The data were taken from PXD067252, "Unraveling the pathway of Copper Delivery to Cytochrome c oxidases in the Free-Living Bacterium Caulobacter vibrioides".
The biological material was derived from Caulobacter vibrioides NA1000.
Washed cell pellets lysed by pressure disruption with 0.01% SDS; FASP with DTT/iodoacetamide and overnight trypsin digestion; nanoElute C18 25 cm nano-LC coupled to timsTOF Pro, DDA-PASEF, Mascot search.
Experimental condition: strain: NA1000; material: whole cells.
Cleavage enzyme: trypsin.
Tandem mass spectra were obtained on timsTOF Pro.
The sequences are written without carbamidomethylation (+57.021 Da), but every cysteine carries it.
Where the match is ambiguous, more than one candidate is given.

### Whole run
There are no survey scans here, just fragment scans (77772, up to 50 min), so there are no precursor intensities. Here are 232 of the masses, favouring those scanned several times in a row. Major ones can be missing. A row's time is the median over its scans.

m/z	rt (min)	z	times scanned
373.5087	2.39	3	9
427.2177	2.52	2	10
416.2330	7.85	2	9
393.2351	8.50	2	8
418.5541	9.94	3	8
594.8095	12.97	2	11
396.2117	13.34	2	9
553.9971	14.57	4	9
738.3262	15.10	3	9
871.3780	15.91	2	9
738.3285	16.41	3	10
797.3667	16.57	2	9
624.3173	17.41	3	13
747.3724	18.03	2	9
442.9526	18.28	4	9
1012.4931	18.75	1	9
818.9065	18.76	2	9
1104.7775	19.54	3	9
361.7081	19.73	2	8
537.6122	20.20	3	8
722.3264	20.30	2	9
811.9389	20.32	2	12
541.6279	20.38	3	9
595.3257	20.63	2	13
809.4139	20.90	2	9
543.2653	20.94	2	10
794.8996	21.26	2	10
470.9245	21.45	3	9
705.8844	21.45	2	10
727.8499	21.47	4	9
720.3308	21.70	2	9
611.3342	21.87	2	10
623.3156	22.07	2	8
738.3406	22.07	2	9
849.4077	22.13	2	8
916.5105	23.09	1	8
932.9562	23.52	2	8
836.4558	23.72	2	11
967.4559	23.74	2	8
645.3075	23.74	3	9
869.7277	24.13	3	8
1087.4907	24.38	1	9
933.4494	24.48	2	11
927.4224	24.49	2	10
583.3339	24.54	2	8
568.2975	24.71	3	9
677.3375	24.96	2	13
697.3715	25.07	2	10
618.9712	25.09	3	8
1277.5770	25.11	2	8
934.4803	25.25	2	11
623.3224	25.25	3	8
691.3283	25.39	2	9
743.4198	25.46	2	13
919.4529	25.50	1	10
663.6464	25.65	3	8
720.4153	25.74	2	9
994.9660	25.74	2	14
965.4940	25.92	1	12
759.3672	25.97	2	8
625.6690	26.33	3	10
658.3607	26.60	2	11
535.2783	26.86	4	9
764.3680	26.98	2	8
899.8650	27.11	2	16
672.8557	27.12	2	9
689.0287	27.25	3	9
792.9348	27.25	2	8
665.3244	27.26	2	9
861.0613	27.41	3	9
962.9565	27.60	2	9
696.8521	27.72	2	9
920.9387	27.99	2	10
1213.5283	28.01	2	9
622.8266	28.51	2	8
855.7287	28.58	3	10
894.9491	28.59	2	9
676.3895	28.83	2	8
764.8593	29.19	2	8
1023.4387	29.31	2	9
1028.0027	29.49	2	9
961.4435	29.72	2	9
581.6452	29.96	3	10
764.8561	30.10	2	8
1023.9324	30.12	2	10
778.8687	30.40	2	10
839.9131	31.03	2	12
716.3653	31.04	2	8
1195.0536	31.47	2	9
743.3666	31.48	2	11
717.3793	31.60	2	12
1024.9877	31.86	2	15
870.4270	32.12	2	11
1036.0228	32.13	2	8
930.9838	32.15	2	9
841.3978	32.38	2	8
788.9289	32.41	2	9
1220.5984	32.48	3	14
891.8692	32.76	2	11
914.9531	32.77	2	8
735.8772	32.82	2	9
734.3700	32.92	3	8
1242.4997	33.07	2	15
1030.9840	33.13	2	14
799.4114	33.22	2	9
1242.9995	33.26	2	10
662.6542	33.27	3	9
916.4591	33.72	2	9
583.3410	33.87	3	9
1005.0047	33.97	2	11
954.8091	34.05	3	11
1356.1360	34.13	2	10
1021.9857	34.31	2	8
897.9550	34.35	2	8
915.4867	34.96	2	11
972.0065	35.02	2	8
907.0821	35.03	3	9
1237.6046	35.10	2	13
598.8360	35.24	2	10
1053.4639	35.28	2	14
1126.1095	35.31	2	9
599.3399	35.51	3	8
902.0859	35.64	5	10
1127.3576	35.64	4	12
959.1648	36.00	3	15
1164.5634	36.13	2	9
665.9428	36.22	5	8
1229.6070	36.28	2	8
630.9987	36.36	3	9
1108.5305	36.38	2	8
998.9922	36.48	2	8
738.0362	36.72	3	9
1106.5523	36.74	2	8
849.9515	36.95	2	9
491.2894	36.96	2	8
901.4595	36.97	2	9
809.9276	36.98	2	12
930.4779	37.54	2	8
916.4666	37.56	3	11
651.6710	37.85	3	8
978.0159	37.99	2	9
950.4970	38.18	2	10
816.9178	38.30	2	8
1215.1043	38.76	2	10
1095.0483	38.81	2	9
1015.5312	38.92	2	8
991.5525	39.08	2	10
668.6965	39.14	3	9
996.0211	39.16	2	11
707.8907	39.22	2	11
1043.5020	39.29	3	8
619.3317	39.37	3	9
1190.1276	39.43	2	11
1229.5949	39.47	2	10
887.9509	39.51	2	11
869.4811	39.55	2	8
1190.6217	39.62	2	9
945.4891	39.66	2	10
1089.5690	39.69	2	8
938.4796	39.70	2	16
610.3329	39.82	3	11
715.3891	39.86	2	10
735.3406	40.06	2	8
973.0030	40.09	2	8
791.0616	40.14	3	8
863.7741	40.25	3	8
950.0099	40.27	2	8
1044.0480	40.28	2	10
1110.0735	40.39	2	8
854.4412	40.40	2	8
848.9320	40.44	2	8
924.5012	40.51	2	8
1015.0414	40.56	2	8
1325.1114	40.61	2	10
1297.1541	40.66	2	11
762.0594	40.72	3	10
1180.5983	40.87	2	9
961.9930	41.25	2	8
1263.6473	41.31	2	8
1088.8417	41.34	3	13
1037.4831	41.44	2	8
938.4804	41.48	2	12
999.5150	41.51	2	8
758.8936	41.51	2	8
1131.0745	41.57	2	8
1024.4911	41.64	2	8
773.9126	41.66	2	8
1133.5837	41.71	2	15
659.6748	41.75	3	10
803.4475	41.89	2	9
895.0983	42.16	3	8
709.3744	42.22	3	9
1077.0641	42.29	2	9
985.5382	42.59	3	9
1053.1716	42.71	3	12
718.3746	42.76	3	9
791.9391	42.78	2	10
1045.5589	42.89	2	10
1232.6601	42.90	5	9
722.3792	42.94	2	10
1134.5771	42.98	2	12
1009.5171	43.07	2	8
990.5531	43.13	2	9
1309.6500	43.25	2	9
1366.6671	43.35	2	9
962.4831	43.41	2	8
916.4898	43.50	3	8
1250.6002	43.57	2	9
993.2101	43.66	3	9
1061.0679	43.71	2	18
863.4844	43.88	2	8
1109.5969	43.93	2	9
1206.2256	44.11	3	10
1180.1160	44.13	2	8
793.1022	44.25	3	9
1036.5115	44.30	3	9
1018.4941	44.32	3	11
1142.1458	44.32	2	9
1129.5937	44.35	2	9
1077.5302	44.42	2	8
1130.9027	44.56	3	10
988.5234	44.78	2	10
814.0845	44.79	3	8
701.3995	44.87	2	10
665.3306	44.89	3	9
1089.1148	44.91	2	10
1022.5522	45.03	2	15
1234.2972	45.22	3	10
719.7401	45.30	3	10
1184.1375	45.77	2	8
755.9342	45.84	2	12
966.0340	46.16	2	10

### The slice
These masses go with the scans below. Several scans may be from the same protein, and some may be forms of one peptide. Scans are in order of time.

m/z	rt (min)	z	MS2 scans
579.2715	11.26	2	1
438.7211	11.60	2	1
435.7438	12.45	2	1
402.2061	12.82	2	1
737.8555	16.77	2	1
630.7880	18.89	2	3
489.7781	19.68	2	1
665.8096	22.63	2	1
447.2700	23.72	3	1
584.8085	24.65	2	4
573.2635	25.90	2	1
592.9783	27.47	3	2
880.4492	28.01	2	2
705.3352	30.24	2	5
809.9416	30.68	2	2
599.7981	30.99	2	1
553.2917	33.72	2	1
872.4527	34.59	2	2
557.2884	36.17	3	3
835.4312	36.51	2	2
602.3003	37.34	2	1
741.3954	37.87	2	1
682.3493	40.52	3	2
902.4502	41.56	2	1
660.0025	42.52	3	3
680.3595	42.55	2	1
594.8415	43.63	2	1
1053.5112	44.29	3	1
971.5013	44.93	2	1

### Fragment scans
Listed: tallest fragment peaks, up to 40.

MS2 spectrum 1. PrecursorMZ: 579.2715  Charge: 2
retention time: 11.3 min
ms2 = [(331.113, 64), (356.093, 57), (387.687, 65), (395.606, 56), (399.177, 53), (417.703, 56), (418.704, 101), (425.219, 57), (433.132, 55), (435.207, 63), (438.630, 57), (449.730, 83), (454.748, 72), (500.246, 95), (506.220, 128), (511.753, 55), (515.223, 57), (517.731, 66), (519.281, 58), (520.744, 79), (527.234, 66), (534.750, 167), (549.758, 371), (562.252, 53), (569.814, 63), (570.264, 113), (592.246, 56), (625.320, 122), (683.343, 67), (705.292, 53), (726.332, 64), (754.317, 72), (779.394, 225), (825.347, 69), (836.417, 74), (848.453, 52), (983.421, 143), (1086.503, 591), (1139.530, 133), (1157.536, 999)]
Ion assignments:
754.317  b9
825.347  b10 +A
506.220  b11 2+ +W
570.264  precursor-H2O 2+
1157.536  precursor
Candidate: GGGHGHHGGAWK (prob. 90%)

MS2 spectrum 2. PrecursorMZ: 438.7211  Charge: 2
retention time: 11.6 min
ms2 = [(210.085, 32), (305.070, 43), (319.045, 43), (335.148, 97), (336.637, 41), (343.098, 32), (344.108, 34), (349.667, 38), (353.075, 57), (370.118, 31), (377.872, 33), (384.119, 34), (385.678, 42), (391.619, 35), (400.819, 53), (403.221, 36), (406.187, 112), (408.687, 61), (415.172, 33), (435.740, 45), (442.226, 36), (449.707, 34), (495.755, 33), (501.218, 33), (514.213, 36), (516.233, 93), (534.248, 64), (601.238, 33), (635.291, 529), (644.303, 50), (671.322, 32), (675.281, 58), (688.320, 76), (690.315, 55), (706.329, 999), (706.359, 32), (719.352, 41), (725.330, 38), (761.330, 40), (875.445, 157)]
Ion assignments:
335.148  y2 +CR
406.187  y3 +A
534.248  y4 +Q
635.291  y5 +T
706.329  y6 +A
516.233  y4-H2O
688.320  y6-H2O
Candidate: AVATQACR (prob. 99%)

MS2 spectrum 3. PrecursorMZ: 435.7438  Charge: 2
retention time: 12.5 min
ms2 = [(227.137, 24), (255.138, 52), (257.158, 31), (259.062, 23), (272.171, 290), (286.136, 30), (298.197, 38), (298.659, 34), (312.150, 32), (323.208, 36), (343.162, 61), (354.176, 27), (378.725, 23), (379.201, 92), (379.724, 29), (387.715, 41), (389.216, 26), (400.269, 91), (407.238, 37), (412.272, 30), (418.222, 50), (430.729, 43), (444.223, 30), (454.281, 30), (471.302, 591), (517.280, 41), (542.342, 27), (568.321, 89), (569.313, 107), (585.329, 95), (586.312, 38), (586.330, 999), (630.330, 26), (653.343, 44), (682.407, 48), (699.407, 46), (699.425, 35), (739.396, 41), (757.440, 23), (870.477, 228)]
Ion assignments:
272.171  y2 +PR
400.269  y3 +K
471.302  y4 +A
586.330  y5 +D
699.407  y6 +L
378.725  y7 2+ +G
407.238  y8 2+ +G
454.281  y4-NH3
568.321  y5-H2O
569.313  y5-NH3
739.396  y7-NH3
870.477  precursor
343.162  GGLD internal
Candidate: GGGLDAKPR (prob. 99%)

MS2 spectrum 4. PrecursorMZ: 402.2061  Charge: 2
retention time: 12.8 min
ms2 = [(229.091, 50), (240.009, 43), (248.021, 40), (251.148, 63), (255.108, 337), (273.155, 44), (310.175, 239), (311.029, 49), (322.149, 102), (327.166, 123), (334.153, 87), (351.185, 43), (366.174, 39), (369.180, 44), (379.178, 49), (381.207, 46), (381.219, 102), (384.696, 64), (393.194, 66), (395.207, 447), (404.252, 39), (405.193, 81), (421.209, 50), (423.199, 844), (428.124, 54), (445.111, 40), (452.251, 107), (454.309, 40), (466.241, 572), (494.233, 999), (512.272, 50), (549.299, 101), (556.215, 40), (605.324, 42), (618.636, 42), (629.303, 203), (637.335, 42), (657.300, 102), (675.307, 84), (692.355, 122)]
Ion assignments:
310.175  y2 +YK
381.219  y3 +A
452.251  y4 +A
549.299  y5 +P
255.108  b3 +QGS[Dehydrated]
423.199  b5 +PA
494.233  b6 +A
657.300  b7 +Y
334.153  b4-H2O
405.193  b5-H2O
466.241  a6
629.303  a7
393.194  precursor-H2O 2+
Candidate: QGS[Dehydrated]PAAYK (prob. 85%)

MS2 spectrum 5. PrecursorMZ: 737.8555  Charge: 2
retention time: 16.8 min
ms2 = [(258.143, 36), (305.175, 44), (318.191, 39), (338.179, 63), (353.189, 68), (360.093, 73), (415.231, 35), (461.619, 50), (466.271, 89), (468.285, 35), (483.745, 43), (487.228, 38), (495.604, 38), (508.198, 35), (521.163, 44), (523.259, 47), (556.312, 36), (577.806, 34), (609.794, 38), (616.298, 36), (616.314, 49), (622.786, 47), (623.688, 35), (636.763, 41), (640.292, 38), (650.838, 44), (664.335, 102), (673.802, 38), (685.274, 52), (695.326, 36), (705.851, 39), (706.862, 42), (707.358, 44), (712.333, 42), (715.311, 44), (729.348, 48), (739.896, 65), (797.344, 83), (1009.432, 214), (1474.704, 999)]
Ion assignments:
797.344  y7
1009.432  y9 +PD
673.802  y12 2+ +SHI
353.189  b3 +KSH
466.271  b4 +I
258.143  y2-H2O
705.851  precursor-CH4SO 2+
729.348  precursor-NH3 2+
Candidate: KSHIPDGPGYM[Oxidation]EK (prob. 90%)

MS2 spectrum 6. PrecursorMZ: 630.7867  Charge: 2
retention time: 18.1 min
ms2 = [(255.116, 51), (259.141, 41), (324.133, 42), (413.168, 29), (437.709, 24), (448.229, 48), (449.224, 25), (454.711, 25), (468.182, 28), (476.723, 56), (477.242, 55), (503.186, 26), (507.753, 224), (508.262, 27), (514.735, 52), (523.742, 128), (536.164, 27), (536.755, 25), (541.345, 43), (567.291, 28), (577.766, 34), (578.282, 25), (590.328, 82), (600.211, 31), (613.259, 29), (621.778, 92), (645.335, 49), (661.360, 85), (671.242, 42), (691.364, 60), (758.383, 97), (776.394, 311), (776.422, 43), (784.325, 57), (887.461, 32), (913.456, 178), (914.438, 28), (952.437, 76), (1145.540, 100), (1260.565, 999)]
Ion assignments: nothing assigned
Candidate: unidentified

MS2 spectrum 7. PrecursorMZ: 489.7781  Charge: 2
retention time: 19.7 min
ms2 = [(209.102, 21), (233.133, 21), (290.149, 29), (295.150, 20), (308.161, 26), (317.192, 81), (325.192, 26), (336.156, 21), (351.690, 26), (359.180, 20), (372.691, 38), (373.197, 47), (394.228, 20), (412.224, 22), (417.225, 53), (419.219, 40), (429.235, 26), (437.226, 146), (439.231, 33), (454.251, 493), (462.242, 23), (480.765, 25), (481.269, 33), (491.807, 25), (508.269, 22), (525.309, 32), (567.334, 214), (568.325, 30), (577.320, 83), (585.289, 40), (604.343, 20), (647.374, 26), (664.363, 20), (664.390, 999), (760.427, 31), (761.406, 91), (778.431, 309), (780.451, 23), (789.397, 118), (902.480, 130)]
Ion assignments:
317.192  y3 +AAR
454.251  y4 +H
567.334  y5 +I
664.390  y6 +P
778.431  y7 +N
412.224  b4
525.309  b5 +I
437.226  y4-NH3
647.374  y6-NH3
761.406  y7-NH3
508.269  b5-NH3
480.765  precursor-H2O 2+
481.269  precursor-NH3 2+
209.102  HA internal
462.242  NPIH internal
Candidate: SLNPIHAAR (prob. 99%)

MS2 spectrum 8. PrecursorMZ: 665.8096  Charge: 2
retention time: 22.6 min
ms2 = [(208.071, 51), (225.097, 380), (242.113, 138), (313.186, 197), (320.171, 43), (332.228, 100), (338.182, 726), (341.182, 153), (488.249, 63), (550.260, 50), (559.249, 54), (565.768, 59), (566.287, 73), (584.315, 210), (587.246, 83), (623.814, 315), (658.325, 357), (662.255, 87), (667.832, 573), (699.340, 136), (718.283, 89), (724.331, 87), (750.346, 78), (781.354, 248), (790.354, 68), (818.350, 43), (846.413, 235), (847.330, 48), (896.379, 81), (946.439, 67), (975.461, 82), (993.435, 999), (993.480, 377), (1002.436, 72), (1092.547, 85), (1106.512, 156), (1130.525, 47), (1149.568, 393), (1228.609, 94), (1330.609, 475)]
Ion assignments:
724.331  y6
781.354  y7 +G
896.379  y8 +D
993.435  y9 +P
1106.512  y10 +I
225.097  b2 +SH
338.182  b3 +I
550.260  b5 +PD
320.171  b3-H2O
1330.609  precursor
587.246  PDGPGY internal
Candidate: SHIPDGPGYMEK (prob. 90%)

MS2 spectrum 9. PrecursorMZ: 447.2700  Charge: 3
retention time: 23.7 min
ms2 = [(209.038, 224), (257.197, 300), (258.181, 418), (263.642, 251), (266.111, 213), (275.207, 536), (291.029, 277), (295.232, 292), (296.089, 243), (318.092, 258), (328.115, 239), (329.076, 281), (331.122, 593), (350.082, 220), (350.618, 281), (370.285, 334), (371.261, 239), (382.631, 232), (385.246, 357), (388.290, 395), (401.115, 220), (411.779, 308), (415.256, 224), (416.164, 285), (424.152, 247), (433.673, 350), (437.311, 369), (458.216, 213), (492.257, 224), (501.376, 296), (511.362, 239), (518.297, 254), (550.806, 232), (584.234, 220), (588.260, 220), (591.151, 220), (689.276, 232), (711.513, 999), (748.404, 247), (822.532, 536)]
Ion assignments:
275.207  y2 +KK
388.290  y3 +I
501.376  y4 +I
711.513  y6 +PI
257.197  y2-H2O
258.181  y2-NH3
371.261  y3-NH3
822.532  y7-NH3
411.779  y7-NH3 2+
331.122  NSE internal
437.311  PIII internal
Candidate: AVNSEQPIIIKK (prob. 90%)

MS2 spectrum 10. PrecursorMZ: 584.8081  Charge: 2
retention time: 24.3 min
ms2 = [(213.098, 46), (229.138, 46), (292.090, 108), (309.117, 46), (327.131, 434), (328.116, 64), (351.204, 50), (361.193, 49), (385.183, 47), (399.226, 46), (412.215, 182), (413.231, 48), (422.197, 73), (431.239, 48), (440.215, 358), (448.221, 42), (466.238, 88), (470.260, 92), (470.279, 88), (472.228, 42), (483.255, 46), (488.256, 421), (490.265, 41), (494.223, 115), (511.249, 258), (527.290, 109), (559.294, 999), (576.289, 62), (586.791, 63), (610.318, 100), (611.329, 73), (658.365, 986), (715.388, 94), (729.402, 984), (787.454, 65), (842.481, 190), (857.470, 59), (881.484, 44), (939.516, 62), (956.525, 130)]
Ion assignments:
431.239  y5
488.256  y6 +G
559.294  y7 +A
658.365  y8 +V
729.402  y9 +A
842.481  y10 +L
956.525  y11 +N
527.290  y12 2+ +P
327.131  b3 +DPN
440.215  b4 +L
511.249  b5 +A
610.318  b6 +V
413.231  y10-NH3 2+
939.516  y11-NH3
470.260  y11-NH3 2+
309.117  b3-H2O
422.197  b4-H2O
494.223  b5-NH3
412.215  a4
483.255  a5
576.289  precursor-NH3 2+
Candidate: DPNLAVAGGGAAR (prob. 99%)

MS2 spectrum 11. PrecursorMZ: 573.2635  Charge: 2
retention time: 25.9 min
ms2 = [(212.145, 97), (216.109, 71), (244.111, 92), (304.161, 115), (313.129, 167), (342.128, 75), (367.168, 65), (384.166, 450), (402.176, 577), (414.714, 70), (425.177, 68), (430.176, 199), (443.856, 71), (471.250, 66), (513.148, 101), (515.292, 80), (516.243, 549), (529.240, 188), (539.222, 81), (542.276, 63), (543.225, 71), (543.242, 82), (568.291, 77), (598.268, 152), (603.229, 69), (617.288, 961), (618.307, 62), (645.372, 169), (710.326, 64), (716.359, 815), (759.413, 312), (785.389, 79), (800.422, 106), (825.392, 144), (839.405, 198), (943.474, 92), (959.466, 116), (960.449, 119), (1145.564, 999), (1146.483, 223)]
Ion assignments:
304.161  y2 +ER
516.243  y4 +PD
617.288  y5 +T
716.359  y6 +V
959.466  y8 +GW
430.176  b4
529.240  b5 +V
402.176  a4
342.128  PDE internal
Candidate: ADGWVTPDER (prob. 99%)

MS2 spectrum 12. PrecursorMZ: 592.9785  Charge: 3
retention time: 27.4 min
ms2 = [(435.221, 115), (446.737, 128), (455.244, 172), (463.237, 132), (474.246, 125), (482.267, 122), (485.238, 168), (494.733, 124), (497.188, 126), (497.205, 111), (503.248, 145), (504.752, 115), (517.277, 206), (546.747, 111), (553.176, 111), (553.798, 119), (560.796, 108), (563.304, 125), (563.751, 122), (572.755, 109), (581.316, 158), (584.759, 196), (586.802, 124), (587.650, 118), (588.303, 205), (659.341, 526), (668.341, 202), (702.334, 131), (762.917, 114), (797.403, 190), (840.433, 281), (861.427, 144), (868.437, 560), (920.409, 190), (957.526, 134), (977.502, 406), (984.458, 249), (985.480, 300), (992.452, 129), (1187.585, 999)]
Ion assignments:
588.303  y5
659.341  y6 +A
455.244  y8 2+ +HL
482.267  b4
668.341  b5 +W
797.403  b6 +E
868.437  b7 +A
503.248  b8 2+ +H
446.737  y8-NH3 2+
494.733  b8-NH3 2+
586.802  b10-NH3 2+
840.433  a7
Candidate: RPDLWEAHLANQQAK (prob. 99%)

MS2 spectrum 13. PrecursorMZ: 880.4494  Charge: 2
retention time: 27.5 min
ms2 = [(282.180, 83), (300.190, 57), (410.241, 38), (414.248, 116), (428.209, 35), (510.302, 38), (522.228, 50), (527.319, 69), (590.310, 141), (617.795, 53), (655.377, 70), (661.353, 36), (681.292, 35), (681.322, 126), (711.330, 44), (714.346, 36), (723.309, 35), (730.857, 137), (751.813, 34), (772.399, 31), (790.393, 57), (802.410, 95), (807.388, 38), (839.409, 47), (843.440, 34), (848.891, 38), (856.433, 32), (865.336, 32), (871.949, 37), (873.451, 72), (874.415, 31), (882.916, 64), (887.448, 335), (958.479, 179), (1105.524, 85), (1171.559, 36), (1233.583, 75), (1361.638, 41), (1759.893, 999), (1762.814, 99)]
Ion assignments:
590.310  y5
661.353  y6 +A
790.393  y7 +E
887.448  y8 +P
958.479  y9 +A
1105.524  y10 +M[Oxidation]
1233.583  y11 +Q
1361.638  y12 +Q
681.322  y12 2+
730.857  y13 2+ +V
300.190  b3 +LSV
527.319  b5 +VQ
655.377  b6 +Q
802.410  b7 +M[Oxidation]
873.451  b8 +A
282.180  b3-H2O
856.433  b8-NH3
1759.893  precursor
Candidate: LSVVQQM[Oxidation]APEAQDVTK (prob. 99%)

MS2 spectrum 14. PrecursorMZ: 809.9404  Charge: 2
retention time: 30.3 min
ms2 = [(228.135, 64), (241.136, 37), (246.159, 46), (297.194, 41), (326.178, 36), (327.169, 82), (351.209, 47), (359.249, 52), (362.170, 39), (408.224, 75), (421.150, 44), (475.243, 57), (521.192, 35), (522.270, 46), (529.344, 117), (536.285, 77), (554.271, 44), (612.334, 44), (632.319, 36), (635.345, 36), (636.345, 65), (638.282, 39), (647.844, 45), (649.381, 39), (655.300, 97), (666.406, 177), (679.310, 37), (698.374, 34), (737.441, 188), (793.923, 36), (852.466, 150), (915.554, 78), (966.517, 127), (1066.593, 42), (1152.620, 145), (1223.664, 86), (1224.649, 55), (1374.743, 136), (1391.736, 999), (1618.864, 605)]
Ion assignments:
246.159  y2 +AR
529.344  y5 +VAL
666.406  y6 +H
737.441  y7 +A
852.466  y8 +D
966.517  y9 +N
1152.620  y11 +SV
1223.664  y12 +A
612.334  y12 2+
647.844  y13 2+ +A
1391.736  y14 +P
228.135  b2 +LN
649.381  y6-NH3
475.243  y9-NH3 2+
536.285  b6-H2O
635.345  b7-H2O
636.345  b7-NH3
297.194  a3
1618.864  precursor
327.169  PAAS internal
Candidate: LNPAASVNDAHVALAR (prob. 99%)

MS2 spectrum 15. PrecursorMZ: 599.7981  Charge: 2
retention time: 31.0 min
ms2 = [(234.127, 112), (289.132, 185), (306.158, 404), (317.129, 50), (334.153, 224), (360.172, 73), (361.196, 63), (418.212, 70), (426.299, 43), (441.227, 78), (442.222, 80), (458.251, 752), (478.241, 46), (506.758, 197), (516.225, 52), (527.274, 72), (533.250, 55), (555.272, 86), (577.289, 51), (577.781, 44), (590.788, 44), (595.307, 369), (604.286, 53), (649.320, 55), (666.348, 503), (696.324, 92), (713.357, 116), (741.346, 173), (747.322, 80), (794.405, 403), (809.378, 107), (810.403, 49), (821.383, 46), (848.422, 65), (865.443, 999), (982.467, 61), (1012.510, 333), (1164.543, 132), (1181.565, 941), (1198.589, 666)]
Ion assignments:
361.196  y2 +WR
458.251  y3 +P
595.307  y4 +H
666.348  y5 +A
794.405  y6 +Q
865.443  y7 +A
1012.510  y8 +F
506.758  y8 2+
334.153  b2 +WF
533.250  b4 +AQ
604.286  b5 +A
741.346  b6 +H
441.227  y3-NH3
649.320  y5-NH3
848.422  y7-NH3
516.225  b4-NH3
306.158  a2
590.788  precursor-H2O 2+
1198.589  precursor
Candidate: WFAQAHPWR (prob. 99%)

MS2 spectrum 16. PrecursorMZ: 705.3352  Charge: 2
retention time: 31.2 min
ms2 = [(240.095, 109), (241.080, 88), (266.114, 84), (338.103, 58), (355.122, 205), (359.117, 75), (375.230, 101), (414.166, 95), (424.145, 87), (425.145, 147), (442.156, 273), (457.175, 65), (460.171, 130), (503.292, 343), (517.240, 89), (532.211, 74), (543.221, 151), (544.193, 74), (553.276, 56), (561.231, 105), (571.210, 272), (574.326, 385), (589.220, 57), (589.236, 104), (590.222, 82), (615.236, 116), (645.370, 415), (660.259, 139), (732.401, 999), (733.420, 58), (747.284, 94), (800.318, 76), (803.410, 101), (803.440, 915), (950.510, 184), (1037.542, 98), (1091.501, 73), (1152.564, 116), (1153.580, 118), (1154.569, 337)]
Ion assignments:
375.230  y3 +SLR
503.292  y4 +Q
574.326  y5 +A
645.370  y6 +A
732.401  y7 +S
803.440  y8 +A
950.510  y9 +F
1037.542  y10 +S
1152.564  y11 +D
460.171  b4
240.095  b2-H2O
241.080  b2-NH3
355.122  b3-H2O
442.156  b4-H2O
589.220  b5-H2O
660.259  b6-H2O
747.284  b7-H2O
Candidate: EQDSFASAAQSLR (prob. 99%)

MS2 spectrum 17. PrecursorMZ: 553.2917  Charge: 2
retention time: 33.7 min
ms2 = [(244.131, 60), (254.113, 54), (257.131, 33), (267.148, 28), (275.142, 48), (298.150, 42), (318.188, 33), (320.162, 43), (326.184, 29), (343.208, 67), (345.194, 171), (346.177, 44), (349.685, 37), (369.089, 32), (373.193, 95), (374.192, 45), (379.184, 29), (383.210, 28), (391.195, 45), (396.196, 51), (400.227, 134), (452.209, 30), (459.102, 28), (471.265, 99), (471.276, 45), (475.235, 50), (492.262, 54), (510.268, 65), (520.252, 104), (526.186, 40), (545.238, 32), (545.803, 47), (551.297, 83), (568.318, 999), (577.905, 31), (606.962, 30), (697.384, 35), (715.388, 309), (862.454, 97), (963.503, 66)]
Ion assignments:
343.208  y3 +PAR
400.227  y4 +G
471.265  y5 +A
568.318  y6 +P
715.388  y7 +F
862.454  y8 +F
963.503  y9 +T
244.131  b3 +AAT
391.195  b4 +F
326.184  y3-NH3
551.297  y6-NH3
349.685  y7-NH3 2+
520.252  b5-H2O
320.162  ATF internal
Candidate: AATFFPAGPAR (prob. 99%)

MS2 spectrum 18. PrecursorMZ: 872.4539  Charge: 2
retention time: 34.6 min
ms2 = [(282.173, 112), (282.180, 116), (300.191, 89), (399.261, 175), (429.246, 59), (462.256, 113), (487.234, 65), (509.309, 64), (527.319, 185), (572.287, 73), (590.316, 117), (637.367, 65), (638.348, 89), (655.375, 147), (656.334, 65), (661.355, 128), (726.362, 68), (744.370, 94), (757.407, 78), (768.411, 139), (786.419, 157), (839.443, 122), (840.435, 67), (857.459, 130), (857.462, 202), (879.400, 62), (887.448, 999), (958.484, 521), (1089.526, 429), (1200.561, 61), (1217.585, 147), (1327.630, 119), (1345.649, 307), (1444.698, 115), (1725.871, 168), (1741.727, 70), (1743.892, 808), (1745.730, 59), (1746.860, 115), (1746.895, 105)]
Compared with scan 13, this peptide measures about 15.99 Da lighter. Shared peaks include that scan's b3, b5, b6, y5, y6, y8 and y9. Shifted by that mass: that scan's b7 to 786.419, b8 to 857.459, y10 to 1089.526, y11 to 1217.585, y12 to 1345.649.
Ion assignments:
462.256  y4
590.316  y5 +Q
661.355  y6 +A
887.448  y8 +PE
958.484  y9 +A
1089.526  y10 +M
1217.585  y11 +Q
1345.649  y12 +Q
300.191  b3 +LSV
399.261  b4 +V
527.319  b5 +Q
655.375  b6 +Q
786.419  b7 +M
857.459  b8 +A
1200.561  y11-NH3
1327.630  y12-H2O
282.180  b3-H2O
509.309  b5-H2O
637.367  b6-H2O
638.348  b6-NH3
768.411  b7-H2O
839.443  b8-H2O
840.435  b8-NH3
1743.892  precursor
487.234  VQQM internal
Candidate: LSVVQQMAPEAQDVTK (prob. 99%)

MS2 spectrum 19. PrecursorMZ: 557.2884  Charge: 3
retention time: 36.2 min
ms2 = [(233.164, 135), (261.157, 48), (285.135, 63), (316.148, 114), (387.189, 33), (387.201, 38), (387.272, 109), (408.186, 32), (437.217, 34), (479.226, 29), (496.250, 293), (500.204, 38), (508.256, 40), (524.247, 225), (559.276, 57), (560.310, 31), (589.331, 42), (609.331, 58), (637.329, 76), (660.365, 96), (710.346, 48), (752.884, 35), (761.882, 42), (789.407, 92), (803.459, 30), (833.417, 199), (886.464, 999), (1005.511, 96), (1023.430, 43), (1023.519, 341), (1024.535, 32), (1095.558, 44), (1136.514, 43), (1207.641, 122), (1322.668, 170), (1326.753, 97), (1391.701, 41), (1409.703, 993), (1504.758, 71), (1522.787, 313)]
Ion assignments:
387.272  y3 +LVR
589.331  y5 +SD
660.365  y6 +A
789.407  y7 +E
886.464  y8 +P
1023.519  y9 +H
1207.641  y11 +LA
1322.668  y12 +D
1409.703  y13 +S
1522.787  y14 +L
261.157  b2 +FL
1005.511  y9-H2O
1391.701  y13-H2O
1504.758  y14-H2O
752.884  y14-H2O 2+
233.164  a2
316.148  LSD internal
387.189  SDLA internal
437.217  DLAH internal
Candidate: FLSDLAHPEASDLVR (prob. 99%)

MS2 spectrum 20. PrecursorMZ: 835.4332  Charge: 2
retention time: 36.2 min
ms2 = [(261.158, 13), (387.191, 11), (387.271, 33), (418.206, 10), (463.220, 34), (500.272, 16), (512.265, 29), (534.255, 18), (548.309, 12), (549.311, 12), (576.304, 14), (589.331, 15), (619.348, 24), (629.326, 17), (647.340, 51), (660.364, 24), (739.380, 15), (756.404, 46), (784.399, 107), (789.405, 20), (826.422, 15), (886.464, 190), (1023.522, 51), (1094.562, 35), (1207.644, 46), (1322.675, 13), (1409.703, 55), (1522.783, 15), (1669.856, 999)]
The same neutral mass as scan 19, in a different charge state and at about the same time. Shared peaks include that scan's y6, y7, y8, y9, y11, y12, y13 and y14.
Ion assignments:
387.271  y3 +LVR
589.331  y5 +SD
660.364  y6 +A
789.405  y7 +E
886.464  y8 +P
1023.522  y9 +H
512.265  y9 2+
1094.562  y10 +A
1207.644  y11 +L
1322.675  y12 +D
1409.703  y13 +S
1522.783  y14 +L
261.158  b2 +FL
463.220  b4 +SD
576.304  b5 +L
647.340  b6 +A
784.399  b7 +H
629.326  b6-H2O
548.309  a5
619.348  a6
756.404  a7
826.422  precursor-H2O 2+
1669.856  precursor
387.191  SDLA internal
Candidate: FLSDLAHPEASDLVR (prob. 99%)

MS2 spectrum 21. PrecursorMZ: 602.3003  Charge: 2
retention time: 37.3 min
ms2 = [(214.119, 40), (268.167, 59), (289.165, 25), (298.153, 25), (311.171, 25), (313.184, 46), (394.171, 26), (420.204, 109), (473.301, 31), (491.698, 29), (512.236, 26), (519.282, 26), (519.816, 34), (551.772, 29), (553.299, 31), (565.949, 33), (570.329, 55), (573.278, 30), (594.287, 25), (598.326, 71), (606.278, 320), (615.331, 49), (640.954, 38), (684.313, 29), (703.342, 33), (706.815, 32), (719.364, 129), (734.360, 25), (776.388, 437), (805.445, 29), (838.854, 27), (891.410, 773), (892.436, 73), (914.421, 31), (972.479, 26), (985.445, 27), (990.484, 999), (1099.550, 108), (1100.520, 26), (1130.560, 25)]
Ion assignments:
289.165  y2 +NR
420.204  y3 +M
606.278  y4 +W
719.364  y5 +L
776.388  y6 +G
891.410  y7 +D
990.484  y8 +V
214.119  b2 +NV
313.184  b3 +V
598.326  b6 +DGL
972.479  y8-H2O
570.329  a6
Candidate: NVVDGLWMNR (prob. 99%)

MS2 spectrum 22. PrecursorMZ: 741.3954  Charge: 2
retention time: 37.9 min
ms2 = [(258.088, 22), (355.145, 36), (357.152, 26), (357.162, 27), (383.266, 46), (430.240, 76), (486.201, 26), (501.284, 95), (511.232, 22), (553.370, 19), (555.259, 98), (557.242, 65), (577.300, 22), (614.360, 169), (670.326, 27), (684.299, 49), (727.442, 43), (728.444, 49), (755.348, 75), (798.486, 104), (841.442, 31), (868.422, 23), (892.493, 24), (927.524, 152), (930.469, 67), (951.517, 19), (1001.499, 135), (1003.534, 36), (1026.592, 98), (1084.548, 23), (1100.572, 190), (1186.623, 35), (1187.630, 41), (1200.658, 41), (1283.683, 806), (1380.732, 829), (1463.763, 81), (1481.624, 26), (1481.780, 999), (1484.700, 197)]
Ion assignments:
430.240  y4
501.284  y5 +A
614.360  y6 +L
727.442  y7 +I
798.486  y8 +A
927.524  y9 +E
1026.592  y10 +V
1186.623  y11 +C
1283.683  y12 +P
1380.732  y13 +P
555.259  b5
684.299  b6 +E
755.348  b7 +A
868.422  b8 +I
1481.780  precursor
258.088  PC internal
355.145  PPC internal
486.201  PCVE internal
557.242  PCVEA internal
670.326  PCVEAI internal
1187.630  y11 iso1
Candidate: TPPCVEAILASPAR (prob. 99%)
Probable co-eluting peptide: AVLVVADNDNALLR (2+), giving b4 383.266, b6 553.370, y8 930.469, y9 1001.499, y10 1100.572

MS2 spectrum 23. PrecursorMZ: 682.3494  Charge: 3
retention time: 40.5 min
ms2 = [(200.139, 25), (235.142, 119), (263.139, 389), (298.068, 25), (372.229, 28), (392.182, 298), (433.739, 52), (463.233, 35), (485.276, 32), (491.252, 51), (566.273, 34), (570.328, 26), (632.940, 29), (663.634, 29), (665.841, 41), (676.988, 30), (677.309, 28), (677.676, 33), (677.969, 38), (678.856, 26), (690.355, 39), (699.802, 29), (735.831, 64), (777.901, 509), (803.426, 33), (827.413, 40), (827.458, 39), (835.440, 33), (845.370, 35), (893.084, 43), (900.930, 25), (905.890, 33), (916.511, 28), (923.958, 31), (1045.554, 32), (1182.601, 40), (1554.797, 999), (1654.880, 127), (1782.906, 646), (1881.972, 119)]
Ion assignments:
803.426  y7
916.511  y8 +I
1045.554  y9 +E
1554.797  y14
777.901  y14 2+
1782.906  y16 +EV
1881.972  y17 +V
263.139  b2 +YV
392.182  b3 +E
491.252  b4 +V
235.142  a2
Candidate: YVEVPGAFHEILVETDAR (prob. 99%)

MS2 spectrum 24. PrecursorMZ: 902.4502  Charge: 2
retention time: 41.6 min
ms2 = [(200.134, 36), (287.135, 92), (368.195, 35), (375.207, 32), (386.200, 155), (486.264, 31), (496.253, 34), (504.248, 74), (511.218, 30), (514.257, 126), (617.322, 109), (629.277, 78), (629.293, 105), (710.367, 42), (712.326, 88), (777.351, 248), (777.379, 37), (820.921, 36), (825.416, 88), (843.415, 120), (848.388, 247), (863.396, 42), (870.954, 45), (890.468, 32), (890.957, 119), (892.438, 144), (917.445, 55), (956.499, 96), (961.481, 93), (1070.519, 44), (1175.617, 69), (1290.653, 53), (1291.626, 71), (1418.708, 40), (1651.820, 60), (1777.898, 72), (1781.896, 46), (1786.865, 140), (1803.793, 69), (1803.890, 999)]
Ion assignments:
504.248  y4
617.322  y5 +L
777.351  y6 +C
848.388  y7 +A
961.481  y8 +L
1175.617  y10 +TL
1290.653  y11 +D
1418.708  y12 +Q
287.135  b3 +TGQ
386.200  b4 +V
514.257  b5 +Q
629.293  b6 +D
843.415  b8 +TL
956.499  b9 +L
368.195  b4-H2O
496.253  b5-H2O
712.326  b7-H2O
825.416  b8-H2O
486.264  a5
1803.890  precursor
Candidate: TGQVQDTLLACLEEAR (prob. 99%)

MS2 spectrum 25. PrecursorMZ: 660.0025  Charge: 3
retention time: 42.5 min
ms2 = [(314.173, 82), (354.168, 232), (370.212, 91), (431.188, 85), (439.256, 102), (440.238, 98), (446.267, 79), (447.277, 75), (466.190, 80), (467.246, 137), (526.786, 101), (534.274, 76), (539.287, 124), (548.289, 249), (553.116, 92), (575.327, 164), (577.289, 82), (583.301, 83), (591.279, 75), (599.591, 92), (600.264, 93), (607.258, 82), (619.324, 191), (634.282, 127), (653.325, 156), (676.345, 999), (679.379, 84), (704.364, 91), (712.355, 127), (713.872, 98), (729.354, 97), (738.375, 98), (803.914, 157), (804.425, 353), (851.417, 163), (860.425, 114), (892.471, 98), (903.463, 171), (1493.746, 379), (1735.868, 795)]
Ion assignments: nothing assigned
Candidate: no confident match

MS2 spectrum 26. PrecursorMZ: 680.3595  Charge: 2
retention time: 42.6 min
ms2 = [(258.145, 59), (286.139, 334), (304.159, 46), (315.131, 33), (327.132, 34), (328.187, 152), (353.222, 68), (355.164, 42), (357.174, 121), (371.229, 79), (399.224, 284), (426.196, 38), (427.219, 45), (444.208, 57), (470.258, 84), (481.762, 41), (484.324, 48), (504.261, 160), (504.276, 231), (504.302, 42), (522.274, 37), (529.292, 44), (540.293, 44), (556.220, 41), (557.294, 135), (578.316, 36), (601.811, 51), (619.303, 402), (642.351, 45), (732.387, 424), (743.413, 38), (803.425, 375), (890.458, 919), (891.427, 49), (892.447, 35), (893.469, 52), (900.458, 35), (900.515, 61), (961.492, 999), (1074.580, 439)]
Ion assignments:
304.159  y2 +ER
504.276  y4 +SL
619.303  y5 +D
732.387  y6 +L
803.425  y7 +A
890.458  y8 +S
961.492  y9 +A
1074.580  y10 +I
286.139  b3 +ADV
399.224  b4 +I
470.258  b5 +A
557.294  b6 +S
578.316  y11-H2O 2+
258.145  a3
371.229  a4
328.187  DVI internal
Candidate: ADVIASALDSLER (prob. 99%)

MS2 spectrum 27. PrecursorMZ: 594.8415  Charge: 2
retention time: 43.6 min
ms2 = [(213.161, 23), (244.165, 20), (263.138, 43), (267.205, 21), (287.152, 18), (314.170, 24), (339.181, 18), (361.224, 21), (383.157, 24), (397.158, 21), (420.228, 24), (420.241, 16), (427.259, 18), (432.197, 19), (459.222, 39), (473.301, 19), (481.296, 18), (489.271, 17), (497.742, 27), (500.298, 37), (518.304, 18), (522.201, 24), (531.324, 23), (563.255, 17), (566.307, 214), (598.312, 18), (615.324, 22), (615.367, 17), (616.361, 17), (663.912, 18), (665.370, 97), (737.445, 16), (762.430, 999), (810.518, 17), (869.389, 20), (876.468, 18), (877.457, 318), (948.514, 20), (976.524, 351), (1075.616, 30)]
Ion assignments: nothing assigned
Candidate: no confident match

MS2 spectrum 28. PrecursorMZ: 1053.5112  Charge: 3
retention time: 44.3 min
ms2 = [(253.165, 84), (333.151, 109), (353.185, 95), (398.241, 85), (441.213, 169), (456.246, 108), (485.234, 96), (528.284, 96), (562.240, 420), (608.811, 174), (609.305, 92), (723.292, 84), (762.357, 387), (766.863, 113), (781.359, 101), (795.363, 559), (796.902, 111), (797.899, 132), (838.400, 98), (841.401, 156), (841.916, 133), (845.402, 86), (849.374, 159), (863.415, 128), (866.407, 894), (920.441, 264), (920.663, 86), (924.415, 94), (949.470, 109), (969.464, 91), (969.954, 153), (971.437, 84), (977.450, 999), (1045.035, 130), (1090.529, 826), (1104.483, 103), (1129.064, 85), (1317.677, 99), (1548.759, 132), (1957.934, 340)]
Ion assignments:
562.240  y6
762.357  y8 +SL
863.415  y9 +T
920.441  y10 +G
977.450  y11 +G
1090.529  y12 +L
1317.677  y15 +GGI
1548.759  y18 +SGS
485.234  b5
795.363  b7 +YF
866.407  b8 +A
845.402  y9-H2O
353.185  b4-NH3
849.374  b8-NH3
1104.483  b11-NH3
456.246  PASIS internal
Candidate: QGIADYFAPASISSTTSGSGGILGGTSLGDDGAK (prob. 90%)

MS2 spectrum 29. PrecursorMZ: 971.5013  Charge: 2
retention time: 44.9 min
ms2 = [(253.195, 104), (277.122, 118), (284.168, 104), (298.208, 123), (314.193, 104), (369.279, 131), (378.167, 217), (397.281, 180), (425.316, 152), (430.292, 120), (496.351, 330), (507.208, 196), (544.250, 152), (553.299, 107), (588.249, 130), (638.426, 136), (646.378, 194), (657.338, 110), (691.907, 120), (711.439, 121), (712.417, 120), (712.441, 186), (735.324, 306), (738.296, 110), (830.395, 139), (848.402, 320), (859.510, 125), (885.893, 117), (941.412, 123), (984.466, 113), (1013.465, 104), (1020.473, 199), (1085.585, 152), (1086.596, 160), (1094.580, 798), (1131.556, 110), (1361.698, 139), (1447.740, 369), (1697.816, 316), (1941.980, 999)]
Ion assignments:
284.168  y2 +HK
1094.580  y10
378.167  b3 +TFE
507.208  b4 +E
735.324  b6 +LD
848.402  b7 +I
830.395  b7-H2O
1941.980  precursor
Candidate: TFEELDIPEVLLSGDHK (prob. 90%)
Probable co-eluting peptide: IAIVVSQFNPEVTDGLLK (2+), giving b4 397.281, b5 496.351, y6 646.378, b7 711.439, y10 1085.585, y13 1447.740

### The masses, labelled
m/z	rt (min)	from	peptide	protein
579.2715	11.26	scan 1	GGGHGHHGGAWK	Chemotaxis motB protein (A0A0H3C8L1)
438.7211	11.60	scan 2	AVATQACR	Exopolyphosphatase GppA (A0A0H3C8J7)
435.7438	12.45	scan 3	GGGLDAKPR	Exopolyphosphatase GppA (A0A0H3C8J7)
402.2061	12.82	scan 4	QGS[Dehydrated]PAAYK	LptE superfamily protein (A0A0H3CG81)
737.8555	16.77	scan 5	KSHIPDGPGYM[Oxidation]EK	N-carbamoylputrescine amidase (A0A0H3C689)
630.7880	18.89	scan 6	unassigned	-
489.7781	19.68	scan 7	SLNPIHAAR	Tellurium resistance protein terB (A0A0H3CCK0)
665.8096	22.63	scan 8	SHIPDGPGYMEK	N-carbamoylputrescine amidase (A0A0H3C689)
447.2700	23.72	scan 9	AVNSEQPIIIKK	Chemotaxis motB protein (A0A0H3C8L1)
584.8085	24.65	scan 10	DPNLAVAGGGAAR	Riboflavin biosynthesis protein RibD (A0A0H3C5Y7)
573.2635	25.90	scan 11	ADGWVTPDER	Tellurium resistance protein terB (A0A0H3CCK0)
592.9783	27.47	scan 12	RPDLWEAHLANQQAK	trmD
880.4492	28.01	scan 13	LSVVQQM[Oxidation]APEAQDVTK	Chemotaxis motB protein (A0A0H3C8L1)
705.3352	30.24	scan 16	EQDSFASAAQSLR	Chemotaxis motB protein (A0A0H3C8L1)
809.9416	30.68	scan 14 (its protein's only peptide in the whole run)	LNPAASVNDAHVALAR	ABC transporter ATP-binding protein (A0A0H3C9N0) (rests on one peptide)
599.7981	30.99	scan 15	WFAQAHPWR	N-carbamoylputrescine amidase (A0A0H3C689)
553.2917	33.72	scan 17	AATFFPAGPAR	Lysophospholipase L2 (A0A0H3CAE8)
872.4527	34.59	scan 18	LSVVQQMAPEAQDVTK	Chemotaxis motB protein (A0A0H3C8L1)
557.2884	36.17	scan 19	FLSDLAHPEASDLVR	Riboflavin biosynthesis protein RibD (A0A0H3C5Y7)
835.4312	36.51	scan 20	FLSDLAHPEASDLVR	Riboflavin biosynthesis protein RibD (A0A0H3C5Y7)
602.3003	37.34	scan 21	NVVDGLWMNR	Exopolyphosphatase GppA (A0A0H3C8J7)
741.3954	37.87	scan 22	TPPCVEAILASPAR	Riboflavin biosynthesis protein RibD (A0A0H3C5Y7)
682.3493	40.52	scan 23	YVEVPGAFHEILVETDAR	Lysophospholipase L2 (A0A0H3CAE8)
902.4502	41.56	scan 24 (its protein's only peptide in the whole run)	TGQVQDTLLACLEEAR	Erythromycin esterase family protein (A0A0H3C6M4) (rests on one peptide)
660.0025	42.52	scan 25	unassigned	-
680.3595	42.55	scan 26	ADVIASALDSLER	trmD
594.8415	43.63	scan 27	unassigned	-
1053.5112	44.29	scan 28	QGIADYFAPASISSTTSGSGGILGGTSLGDDGAK	Chemotaxis motB protein (A0A0H3C8L1)
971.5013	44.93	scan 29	TFEELDIPEVLLSGDHK	trmD

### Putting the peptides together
- Scans 1, 9, 13, 16, 18 and 28: 5 peptides of Chemotaxis motB protein (CCNA_01644, A0A0H3C8L1). These scans cover residues 2-13, 17-28, 57-90, 95-110 and 136-148 of its 298 residues.
- Scans 2, 3 and 21: 3 peptides of Exopolyphosphatase GppA (CCNA_01686, A0A0H3C8J7). These scans cover residues 98-105, 171-179 and 270-279 of its 368 residues.
- Scans 5, 8 and 15: 3 peptides of N-carbamoylputrescine amidase (CCNA_00212, A0A0H3C689). These scans cover residues 59-67 and 117-129 of its 292 residues.
- Scans 7 and 11: 2 peptides of Tellurium resistance protein terB (CCNA_03795, A0A0H3CCK0). These scans cover residues 2-10 and 38-47 of its 152 residues.
- Scans 10, 19, 20 and 22: 3 peptides of Riboflavin biosynthesis protein RibD (CCNA_00929, A0A0H3C5Y7). These scans cover residues 94-107, 115-127 and 137-151 of its 331 residues.
- Scans 12, 26 and 29: 3 peptides of tRNA (guanine-N(1)-)-methyltransferase (trmD, Q9ABM9). These scans cover residues 67-79, 186-202 and 220-234 of its 245 residues.
- Scans 17 and 23: 2 peptides of Lysophospholipase L2 (CCNA_02336, A0A0H3CAE8). These scans cover residues 34-44 and 281-298 of its 326 residues.